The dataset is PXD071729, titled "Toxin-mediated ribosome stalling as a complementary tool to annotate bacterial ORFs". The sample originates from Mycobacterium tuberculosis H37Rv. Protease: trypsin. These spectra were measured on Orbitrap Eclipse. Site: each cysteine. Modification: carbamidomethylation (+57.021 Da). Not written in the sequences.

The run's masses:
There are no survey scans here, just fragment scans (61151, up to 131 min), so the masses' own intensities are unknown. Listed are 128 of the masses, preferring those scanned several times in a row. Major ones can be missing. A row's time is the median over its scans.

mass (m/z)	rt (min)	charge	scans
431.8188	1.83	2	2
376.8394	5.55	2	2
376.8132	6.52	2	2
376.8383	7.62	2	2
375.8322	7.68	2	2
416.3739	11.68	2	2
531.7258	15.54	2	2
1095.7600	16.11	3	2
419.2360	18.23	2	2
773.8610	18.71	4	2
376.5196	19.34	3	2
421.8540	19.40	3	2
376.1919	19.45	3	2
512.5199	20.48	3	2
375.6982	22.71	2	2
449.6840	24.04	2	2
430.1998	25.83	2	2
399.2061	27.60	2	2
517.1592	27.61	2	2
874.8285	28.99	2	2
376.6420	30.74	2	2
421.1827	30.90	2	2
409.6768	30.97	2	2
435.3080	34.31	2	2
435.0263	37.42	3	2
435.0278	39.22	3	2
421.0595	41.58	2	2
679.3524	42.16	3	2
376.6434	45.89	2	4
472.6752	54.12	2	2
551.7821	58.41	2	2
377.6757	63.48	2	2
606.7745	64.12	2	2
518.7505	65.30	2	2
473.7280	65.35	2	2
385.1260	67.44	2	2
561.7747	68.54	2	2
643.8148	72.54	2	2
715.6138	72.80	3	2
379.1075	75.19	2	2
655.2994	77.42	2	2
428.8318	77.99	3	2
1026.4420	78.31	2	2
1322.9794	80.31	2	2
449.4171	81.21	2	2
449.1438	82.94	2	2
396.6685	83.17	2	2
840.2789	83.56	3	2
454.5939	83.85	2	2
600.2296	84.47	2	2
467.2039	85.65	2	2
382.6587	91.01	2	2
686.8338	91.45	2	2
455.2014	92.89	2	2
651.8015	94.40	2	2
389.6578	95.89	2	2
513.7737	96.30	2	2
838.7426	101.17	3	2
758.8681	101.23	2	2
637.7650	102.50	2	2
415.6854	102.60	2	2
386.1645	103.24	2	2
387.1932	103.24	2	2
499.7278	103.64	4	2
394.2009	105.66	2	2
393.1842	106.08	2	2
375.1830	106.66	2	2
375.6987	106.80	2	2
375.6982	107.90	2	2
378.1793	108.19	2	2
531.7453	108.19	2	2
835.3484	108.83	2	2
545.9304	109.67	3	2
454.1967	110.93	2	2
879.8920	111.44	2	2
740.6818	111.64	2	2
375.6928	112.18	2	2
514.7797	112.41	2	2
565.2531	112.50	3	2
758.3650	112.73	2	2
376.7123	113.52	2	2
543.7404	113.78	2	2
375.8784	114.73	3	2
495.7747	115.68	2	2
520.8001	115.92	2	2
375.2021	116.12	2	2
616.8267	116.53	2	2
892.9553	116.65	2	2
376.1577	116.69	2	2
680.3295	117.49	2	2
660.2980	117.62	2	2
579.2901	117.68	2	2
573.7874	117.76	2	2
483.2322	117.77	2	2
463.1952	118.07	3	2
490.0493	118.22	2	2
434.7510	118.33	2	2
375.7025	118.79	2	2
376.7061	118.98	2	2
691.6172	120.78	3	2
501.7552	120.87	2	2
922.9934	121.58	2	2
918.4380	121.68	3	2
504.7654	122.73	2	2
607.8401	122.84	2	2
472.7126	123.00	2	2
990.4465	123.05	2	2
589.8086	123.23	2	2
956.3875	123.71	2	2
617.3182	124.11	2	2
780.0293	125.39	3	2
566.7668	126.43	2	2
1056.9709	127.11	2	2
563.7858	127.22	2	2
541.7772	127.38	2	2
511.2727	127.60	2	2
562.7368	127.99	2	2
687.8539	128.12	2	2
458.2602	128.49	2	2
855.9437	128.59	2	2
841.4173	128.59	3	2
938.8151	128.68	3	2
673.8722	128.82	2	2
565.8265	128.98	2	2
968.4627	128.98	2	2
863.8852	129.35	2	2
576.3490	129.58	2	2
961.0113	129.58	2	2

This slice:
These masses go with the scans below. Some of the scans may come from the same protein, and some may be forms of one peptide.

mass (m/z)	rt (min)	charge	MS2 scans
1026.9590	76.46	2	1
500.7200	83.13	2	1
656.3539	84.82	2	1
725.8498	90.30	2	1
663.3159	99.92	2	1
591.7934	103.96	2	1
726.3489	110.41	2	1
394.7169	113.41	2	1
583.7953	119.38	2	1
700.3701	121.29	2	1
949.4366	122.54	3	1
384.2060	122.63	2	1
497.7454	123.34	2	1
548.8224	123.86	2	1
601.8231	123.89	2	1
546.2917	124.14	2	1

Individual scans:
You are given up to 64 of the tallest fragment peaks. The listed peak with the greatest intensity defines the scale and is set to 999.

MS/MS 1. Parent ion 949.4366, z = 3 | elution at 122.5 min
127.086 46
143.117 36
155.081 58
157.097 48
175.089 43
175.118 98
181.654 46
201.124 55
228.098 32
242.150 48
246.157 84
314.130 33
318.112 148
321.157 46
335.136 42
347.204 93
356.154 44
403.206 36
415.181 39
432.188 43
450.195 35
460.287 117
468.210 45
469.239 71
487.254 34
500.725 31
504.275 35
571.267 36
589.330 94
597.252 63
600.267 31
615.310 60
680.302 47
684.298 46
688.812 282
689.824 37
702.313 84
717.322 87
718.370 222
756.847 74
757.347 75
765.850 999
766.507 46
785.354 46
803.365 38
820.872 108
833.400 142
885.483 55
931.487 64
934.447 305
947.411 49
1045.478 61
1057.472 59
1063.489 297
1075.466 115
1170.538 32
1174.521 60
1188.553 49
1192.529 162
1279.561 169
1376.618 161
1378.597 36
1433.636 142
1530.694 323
Peptide: MADIDGVTGSAGLQPGPSEETDEELTAR, probability 0.99
Explained peaks:
- 175.118: y_1
- 246.157: y_2
- 347.204: y_3
- 460.287: y_4
- 589.330: y_5
- 718.370: y_6
- 833.400: y_7
- 934.447: y_8
- 1063.489: y_9
- 1192.529: y_10
- 1279.561: y_11
- 1376.618: y_12
- 688.812: y_12 2+
- 1433.636: y_13
- 717.322: y_13 2+
- 1530.694: y_14
- 765.850: y_14 2+
- 318.112: b_3
- 702.313: b_7
- 803.365: b_8
- 947.411: b_10
- 1075.466: b_12
- 1188.553: b_13
- 1045.478: y_9-H2O
- 1174.521: y_10-H2O
- 680.302: y_12-NH3 2+
- 756.847: y_14-H2O 2+
- 820.872: y_15-H2O 2+
- 684.298: b_7-H2O
- 785.354: b_8-H2O
- 1170.538: b_13-H2O
- 175.089: a_2
- 127.086: internal-PG-CO
- 155.081: internal-PG
- 157.097: internal-GV
- 201.124: internal-VT
- 242.150: internal-LQ
- 415.181: internal-ADID
- 468.210: internal-PGPSE
- 597.252: internal-PGPSEE
- 757.347: y_14-H2O 2+ isotope

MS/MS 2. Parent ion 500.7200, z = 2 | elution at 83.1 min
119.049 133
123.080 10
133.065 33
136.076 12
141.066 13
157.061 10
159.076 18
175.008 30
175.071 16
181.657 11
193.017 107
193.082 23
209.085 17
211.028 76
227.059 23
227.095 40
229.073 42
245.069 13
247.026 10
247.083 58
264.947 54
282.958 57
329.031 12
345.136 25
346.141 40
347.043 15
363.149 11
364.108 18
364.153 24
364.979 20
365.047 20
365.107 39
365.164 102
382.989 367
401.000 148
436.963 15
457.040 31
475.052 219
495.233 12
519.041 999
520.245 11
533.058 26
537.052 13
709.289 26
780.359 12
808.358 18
Peptide: GEQAHEGVSS, probability 0.60
Explained peaks:
- 193.082: y_2
- 709.289: b_7
- 808.358: b_8
- 175.071: y_2-H2O
- 346.141: b_7-H2O 2+
- 159.076: a_2
- 780.359: a_8

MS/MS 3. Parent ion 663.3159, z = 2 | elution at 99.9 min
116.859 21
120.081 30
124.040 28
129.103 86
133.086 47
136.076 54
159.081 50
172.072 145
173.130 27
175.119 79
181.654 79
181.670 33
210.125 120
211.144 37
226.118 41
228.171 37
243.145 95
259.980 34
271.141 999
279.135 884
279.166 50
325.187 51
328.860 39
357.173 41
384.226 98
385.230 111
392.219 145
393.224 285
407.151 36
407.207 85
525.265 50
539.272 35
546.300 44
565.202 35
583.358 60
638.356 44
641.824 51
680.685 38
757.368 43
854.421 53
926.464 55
Peptide: no confident match

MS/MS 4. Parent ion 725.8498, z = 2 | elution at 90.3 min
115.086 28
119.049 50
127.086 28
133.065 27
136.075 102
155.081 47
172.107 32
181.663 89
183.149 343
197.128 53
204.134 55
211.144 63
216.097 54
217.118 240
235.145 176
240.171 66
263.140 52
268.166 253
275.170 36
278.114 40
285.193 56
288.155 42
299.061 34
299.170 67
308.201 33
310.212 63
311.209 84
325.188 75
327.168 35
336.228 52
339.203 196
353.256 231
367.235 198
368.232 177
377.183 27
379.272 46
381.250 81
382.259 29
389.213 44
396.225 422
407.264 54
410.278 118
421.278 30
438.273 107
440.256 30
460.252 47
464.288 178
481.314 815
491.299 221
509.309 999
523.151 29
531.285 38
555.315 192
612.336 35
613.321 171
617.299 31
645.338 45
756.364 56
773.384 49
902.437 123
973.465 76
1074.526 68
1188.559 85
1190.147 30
Peptide: VYNTAEQNAANAGK, probability 0.90
Explained peaks:
- 204.134: y_2
- 275.170: y_3
- 389.213: y_4
- 460.252: y_5
- 531.285: y_6
- 645.338: y_7
- 773.384: y_8
- 902.437: y_9
- 973.465: y_10
- 1074.526: y_11
- 1188.559: y_12
- 263.140: b_2
- 377.183: b_3
- 756.364: y_8-NH3
- 235.145: a_2
- 136.075: Imm-Y

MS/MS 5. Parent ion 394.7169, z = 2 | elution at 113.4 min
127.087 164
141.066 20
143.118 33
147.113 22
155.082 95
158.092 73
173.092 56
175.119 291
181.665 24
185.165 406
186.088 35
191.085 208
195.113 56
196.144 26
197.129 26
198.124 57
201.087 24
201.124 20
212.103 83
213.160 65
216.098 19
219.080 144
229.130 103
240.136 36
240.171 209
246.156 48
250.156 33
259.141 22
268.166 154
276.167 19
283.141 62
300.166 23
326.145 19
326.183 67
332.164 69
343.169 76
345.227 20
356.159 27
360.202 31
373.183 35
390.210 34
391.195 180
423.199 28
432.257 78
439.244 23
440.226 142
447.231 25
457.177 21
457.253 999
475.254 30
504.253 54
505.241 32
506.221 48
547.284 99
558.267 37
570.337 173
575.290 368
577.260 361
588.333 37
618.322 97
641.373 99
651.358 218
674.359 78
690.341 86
Peptide: VAGEVSAR, probability 0.60; LGVENTR, probability 0.10
Explained peaks for the leading candidate:
- 175.119: y_1
- 246.156: y_2
- 432.257: y_4
- 618.322: y_6
- 158.092: y_1-NH3
- 229.130: y_2-NH3
- 143.118: a_2
Looks chimeric with: LVANNTR [z=2] - b_2 213.160, y_2 276.167, y_3 390.210, y_4 504.253, y_5 575.290, y_6 674.359

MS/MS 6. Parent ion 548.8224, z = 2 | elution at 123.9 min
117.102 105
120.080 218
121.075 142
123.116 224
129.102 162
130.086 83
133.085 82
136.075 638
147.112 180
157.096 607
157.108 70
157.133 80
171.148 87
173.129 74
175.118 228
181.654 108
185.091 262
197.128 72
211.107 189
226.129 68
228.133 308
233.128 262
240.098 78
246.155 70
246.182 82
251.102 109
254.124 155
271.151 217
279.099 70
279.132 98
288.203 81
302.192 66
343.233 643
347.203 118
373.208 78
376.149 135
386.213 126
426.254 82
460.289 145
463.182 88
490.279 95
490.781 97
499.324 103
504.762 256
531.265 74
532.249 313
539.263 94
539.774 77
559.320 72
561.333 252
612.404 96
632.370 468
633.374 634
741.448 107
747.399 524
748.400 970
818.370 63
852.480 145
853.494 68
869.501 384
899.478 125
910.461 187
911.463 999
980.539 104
Peptide: VQQELGVPVK, probability 0.99
Explained peaks:
- 147.112: y_1
- 246.182: y_2
- 343.233: y_3
- 499.324: y_5
- 612.404: y_6
- 741.448: y_7
- 869.501: y_8
- 228.133: b_2
- 129.102: y_1-H2O
- 130.086: y_1-NH3
- 852.480: y_8-NH3
- 426.254: y_8-H2O 2+
- 980.539: y_9-NH3
- 490.279: y_9-H2O 2+
- 211.107: b_2-NH3
- 490.781: y_9-H2O 2+ isotope
Looks chimeric with: SPYDATLTAR [z=2] - y_1 175.118, b_2 185.091, y_2 246.155, y_3 347.203, y_4 460.289, b_4 463.182, y_5 561.333, y_6 632.370, y_7 747.399, y_8 910.461

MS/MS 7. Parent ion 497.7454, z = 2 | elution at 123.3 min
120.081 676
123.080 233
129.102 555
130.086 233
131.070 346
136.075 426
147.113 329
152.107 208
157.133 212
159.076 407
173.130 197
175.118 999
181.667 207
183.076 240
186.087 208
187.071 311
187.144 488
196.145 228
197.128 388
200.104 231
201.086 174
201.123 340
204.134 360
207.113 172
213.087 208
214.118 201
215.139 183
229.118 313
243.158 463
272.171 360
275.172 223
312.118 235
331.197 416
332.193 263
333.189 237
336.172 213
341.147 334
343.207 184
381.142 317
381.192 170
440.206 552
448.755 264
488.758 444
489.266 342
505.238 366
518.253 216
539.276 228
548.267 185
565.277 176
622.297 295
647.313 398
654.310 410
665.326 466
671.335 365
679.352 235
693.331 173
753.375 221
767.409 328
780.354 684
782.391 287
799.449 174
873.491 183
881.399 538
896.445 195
Peptide: LTDFGEANK, probability 0.99
Explained peaks:
- 147.113: y_1
- 332.193: y_3
- 518.253: y_5
- 665.326: y_6
- 780.354: y_7
- 881.399: y_8
- 215.139: b_2
- 129.102: y_1-H2O
- 130.086: y_1-NH3
- 647.313: y_6-H2O
- 197.128: b_2-H2O
- 187.144: a_2
- 120.081: Imm-F

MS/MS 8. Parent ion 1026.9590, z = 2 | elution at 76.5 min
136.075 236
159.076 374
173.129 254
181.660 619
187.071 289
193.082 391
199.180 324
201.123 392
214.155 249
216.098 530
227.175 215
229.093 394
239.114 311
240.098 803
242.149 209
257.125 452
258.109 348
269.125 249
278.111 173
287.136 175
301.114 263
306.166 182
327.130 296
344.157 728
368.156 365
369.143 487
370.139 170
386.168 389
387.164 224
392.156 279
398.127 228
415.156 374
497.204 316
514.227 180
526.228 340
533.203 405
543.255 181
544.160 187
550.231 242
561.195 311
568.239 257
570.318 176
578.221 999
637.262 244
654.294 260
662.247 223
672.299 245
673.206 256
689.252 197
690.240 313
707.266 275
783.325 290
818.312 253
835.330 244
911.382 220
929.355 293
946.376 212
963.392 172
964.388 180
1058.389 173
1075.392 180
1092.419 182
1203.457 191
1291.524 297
Peptide: DANNYEQQEQASQQILSS, probability 0.99
Explained peaks:
- 193.082: y_2
- 306.166: y_3
- 187.071: b_2
- 301.114: b_3
- 415.156: b_4
- 578.221: b_5
- 707.266: b_6
- 835.330: b_7
- 963.392: b_8
- 1092.419: b_9
- 1291.524: b_11
- 398.127: b_4-NH3
- 561.195: b_5-NH3
- 689.252: b_6-H2O
- 690.240: b_6-NH3
- 1075.392: b_9-NH3
- 1203.457: b_10-NH3
- 159.076: a_2
- 387.164: a_4
- 269.125: internal-QAS-H2O
- 287.136: internal-QAS
- 344.157: internal-SQQ
- 368.156: internal-EQQ-H2O
- 386.168: internal-EQQ
- 392.156: internal-NNY
- 514.227: internal-QQEQ
- 136.075: Imm-Y
- 964.388: b_8 isotope

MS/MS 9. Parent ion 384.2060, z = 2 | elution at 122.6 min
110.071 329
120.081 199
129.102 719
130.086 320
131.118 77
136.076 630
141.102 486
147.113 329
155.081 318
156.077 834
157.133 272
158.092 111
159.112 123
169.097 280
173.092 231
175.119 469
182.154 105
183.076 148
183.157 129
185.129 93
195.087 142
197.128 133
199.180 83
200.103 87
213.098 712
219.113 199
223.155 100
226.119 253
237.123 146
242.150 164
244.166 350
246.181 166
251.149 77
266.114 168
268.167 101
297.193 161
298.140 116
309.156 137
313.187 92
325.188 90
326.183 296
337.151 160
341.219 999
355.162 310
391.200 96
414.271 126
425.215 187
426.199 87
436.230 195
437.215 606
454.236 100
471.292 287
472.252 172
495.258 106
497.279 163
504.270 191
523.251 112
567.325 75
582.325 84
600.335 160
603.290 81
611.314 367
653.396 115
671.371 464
Peptide: GVSVYSR, probability 0.75
Explained peaks:
- 175.119: y_1
- 425.215: y_3
- 611.314: y_5
- 158.092: y_1-NH3
- 226.119: b_3-H2O
- 325.188: b_4-H2O
- 129.102: a_2
- 136.076: Imm-Y

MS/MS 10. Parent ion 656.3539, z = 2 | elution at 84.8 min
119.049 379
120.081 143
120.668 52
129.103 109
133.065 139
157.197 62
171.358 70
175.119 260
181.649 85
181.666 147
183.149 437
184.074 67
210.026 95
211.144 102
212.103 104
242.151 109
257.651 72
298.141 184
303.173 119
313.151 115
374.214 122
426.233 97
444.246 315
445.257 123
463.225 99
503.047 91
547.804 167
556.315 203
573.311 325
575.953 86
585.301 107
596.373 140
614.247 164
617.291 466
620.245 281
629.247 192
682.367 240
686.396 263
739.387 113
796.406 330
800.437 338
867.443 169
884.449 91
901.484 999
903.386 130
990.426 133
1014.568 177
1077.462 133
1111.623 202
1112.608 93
Peptide: (+42.01)-SAPITNLQAAQR, probability 0.99
Explained peaks:
- 175.119: y_1
- 303.173: y_2
- 374.214: y_3
- 445.257: y_4
- 573.311: y_5
- 686.396: y_6
- 800.437: y_7
- 901.484: y_8
- 1014.568: y_9
- 1111.623: y_10
- 556.315: y_10 2+
- 298.141: b_3
- 884.449: y_8-NH3
- 547.804: y_10-NH3 2+
- 183.149: internal-PI-CO
- 211.144: internal-PI
- 242.151: internal-LQ
- 426.233: internal-PITN

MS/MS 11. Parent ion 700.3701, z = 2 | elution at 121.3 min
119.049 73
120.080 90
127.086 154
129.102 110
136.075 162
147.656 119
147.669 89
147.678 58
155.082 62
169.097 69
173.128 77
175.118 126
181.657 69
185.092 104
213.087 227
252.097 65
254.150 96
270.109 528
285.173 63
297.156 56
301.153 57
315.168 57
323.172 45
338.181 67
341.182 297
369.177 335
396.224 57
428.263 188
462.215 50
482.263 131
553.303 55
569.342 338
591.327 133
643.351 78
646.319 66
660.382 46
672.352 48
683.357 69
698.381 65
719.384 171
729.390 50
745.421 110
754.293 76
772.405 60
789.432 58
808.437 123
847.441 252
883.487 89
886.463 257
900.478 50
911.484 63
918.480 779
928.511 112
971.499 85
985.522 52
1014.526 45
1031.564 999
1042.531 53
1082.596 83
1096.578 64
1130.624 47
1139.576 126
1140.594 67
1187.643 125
Peptide: DPGVIAQQYPGVR, probability 0.99
Explained peaks:
- 175.118: y_1
- 428.263: y_4
- 591.327: y_5
- 719.384: y_6
- 847.441: y_7
- 918.480: y_8
- 1031.564: y_9
- 1130.624: y_10
- 1187.643: y_11
- 213.087: b_2
- 270.109: b_3
- 369.177: b_4
- 482.263: b_5
- 553.303: b_6
- 1014.526: y_9-NH3
- 252.097: b_3-H2O
- 185.092: a_2
- 341.182: a_4
- 127.086: internal-PG-CO
- 155.082: internal-PG
- 254.150: internal-PGV
- 136.075: Imm-Y

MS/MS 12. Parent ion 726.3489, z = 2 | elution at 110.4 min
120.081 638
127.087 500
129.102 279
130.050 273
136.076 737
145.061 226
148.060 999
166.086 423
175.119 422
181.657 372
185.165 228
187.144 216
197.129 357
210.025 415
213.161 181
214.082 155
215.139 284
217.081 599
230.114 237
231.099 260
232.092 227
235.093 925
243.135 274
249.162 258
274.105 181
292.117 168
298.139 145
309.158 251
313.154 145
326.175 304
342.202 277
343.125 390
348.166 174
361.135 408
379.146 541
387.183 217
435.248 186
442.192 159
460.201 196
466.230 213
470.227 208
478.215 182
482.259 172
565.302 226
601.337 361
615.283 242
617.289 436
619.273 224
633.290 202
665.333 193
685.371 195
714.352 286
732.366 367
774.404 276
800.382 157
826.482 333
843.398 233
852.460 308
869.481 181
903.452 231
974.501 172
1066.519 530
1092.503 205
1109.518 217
Peptide: LTEMSAVLEVSGSE, probability 0.99
Explained peaks:
- 148.060: y_1
- 235.093: y_2
- 292.117: y_3
- 379.146: y_4
- 478.215: y_5
- 215.139: b_2
- 633.290: b_6
- 732.366: b_7
- 130.050: y_1-H2O
- 217.081: y_2-H2O
- 274.105: y_3-H2O
- 361.135: y_4-H2O
- 460.201: y_5-H2O
- 197.129: b_2-H2O
- 326.175: b_3-H2O
- 615.283: b_6-H2O
- 714.352: b_7-H2O
- 187.144: a_2
- 214.082: internal-SGS-H2O
- 232.092: internal-SGS
- 342.202: internal-VLE

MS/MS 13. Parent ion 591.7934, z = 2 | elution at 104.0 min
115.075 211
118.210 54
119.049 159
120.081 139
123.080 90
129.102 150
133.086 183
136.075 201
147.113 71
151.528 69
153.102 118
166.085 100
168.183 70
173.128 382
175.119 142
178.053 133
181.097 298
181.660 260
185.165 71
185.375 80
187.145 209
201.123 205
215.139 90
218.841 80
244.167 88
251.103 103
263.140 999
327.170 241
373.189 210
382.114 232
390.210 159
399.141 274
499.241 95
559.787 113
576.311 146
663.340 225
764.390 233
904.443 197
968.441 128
Peptide: LTGM(+15.99)TSSVASGR, probability 0.99
Explained peaks:
- 175.119: y_1
- 390.210: y_4
- 576.311: y_6
- 663.340: y_7
- 764.390: y_8
- 968.441: y_10
- 215.139: b_2
- 904.443: y_10-CH4SO
- 187.145: a_2
- 244.167: a_3

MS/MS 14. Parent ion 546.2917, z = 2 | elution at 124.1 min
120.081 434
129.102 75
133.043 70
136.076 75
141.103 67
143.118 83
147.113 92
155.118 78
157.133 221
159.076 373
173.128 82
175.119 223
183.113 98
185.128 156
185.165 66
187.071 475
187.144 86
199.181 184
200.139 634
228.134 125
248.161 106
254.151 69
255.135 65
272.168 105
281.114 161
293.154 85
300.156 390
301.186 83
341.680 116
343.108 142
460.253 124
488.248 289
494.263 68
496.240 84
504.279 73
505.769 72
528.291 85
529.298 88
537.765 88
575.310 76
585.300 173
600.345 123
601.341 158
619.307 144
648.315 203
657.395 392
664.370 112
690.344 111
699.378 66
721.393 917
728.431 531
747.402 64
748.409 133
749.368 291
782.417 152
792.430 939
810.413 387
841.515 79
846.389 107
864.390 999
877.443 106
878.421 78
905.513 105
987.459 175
Peptide: DALAGGLM(+15.99)VTK, probability 0.99
Explained peaks:
- 147.113: y_1
- 248.161: y_2
- 494.263: y_4
- 664.370: y_6
- 721.393: y_7
- 792.430: y_8
- 905.513: y_9
- 187.071: b_2
- 300.156: b_3
- 129.102: y_1-H2O
- 657.395: y_7-CH4SO
- 728.431: y_8-CH4SO
- 841.515: y_9-CH4SO
- 159.076: a_2
- 228.134: internal-GGL

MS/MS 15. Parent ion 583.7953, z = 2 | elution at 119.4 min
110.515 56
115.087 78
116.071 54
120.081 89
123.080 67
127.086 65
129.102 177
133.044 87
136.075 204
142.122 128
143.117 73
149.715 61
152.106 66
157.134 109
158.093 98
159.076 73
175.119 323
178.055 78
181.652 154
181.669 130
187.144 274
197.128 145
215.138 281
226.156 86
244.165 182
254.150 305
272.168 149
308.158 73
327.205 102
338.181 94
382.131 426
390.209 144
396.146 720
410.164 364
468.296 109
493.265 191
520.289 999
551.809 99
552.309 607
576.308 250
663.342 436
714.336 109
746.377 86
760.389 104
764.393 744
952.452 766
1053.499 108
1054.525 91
Compared with scan 13, this peptide measures about 16.00 Da lighter. Recurring here: scan 13's b_2, y_1, y_4, y_6, y_7 and y_8. Shifted by that mass: scan 13's y_10 to 952.452.
Peptide: LTGMTSSVASGR, probability 0.99
Explained peaks:
- 175.119: y_1
- 390.209: y_4
- 576.308: y_6
- 663.342: y_7
- 764.393: y_8
- 952.452: y_10
- 1053.499: y_11
- 215.138: b_2
- 158.093: y_1-NH3
- 746.377: y_8-H2O
- 197.128: b_2-H2O
- 254.150: b_3-H2O
- 187.144: a_2
- 244.165: a_3
- 159.076: internal-TG

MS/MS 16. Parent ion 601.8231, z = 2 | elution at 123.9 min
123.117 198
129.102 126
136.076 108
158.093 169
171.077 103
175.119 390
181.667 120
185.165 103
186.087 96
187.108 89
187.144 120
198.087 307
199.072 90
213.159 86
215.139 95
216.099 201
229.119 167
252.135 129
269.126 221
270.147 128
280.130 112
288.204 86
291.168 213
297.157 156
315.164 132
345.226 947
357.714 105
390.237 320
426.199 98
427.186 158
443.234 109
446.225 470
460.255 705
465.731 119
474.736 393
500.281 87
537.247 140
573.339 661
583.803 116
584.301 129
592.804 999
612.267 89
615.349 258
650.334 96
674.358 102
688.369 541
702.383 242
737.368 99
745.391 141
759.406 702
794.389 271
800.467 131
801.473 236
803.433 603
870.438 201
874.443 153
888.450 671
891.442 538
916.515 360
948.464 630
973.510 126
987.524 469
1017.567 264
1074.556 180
Peptide: NATLTSPELTR, probability 0.99
Explained peaks:
- 175.119: y_1
- 615.349: y_5
- 702.383: y_6
- 803.433: y_7
- 916.515: y_8
- 1017.567: y_9
- 186.087: b_2
- 500.281: y_4-H2O
- 269.126: b_3-H2O
- 158.093: a_2
Looks chimeric with: VGVGPGSICTTR [z=2] - y_4 537.247, y_5 650.334, y_6 737.368, y_7 794.389, y_8 891.442, y_9 948.464

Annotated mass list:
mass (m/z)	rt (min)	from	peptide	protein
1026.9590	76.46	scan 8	DANNYEQQEQASQQILSS	esxJ (or a close relative)
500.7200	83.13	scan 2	GEQAHEGVSS (uncertain)	sigH, if the peptide is right
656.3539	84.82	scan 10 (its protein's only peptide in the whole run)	(+42.01)-SAPITNLQAAQR	Rv2012 (rests on one peptide)
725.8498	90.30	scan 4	VYNTAEQNAANAGK	fadD15
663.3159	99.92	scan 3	unlabelled	-
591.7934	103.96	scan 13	LTGM(+15.99)TSSVASGR	pks12
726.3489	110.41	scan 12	LTEMSAVLEVSGSE	DUF7455 domain-containing protein (A0A2I7WAC2)
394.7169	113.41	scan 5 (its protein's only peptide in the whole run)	VAGEVSAR (uncertain)	Uncharacterized protein (A0A0T9F944), if the peptide is right (rests on one peptide)
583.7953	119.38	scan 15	LTGMTSSVASGR	pks12
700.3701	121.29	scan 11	DPGVIAQQYPGVR	pks12
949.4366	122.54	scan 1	MADIDGVTGSAGLQPGPSEETDEELTAR	sigH
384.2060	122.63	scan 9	GVSVYSR (uncertain)	pks12, if the peptide is right
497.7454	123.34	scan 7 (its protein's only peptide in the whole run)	LTDFGEANK	pks10 (rests on one peptide)
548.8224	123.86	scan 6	VQQELGVPVK	ftsY
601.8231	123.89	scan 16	NATLTSPELTR	DUF7455 domain-containing protein (A0A2I7WAC2)
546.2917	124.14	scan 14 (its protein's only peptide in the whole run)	DALAGGLM(+15.99)VTK	mraZ (rests on one peptide)

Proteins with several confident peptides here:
- Scans 11, 13 and 15: 2 peptides of Mycoketide-CoA synthase (pks12, I6XD69). These scans cover residues 174-185 and 1598-1610 of its 4151 residues. Scan 9 may belong here too.
- Scans 12 and 16: 2 peptides of DUF7455 domain-containing protein (CAB90_03040, A0A2I7WAC2). These scans cover residues 2-12 and 49-62 of its 62 residues.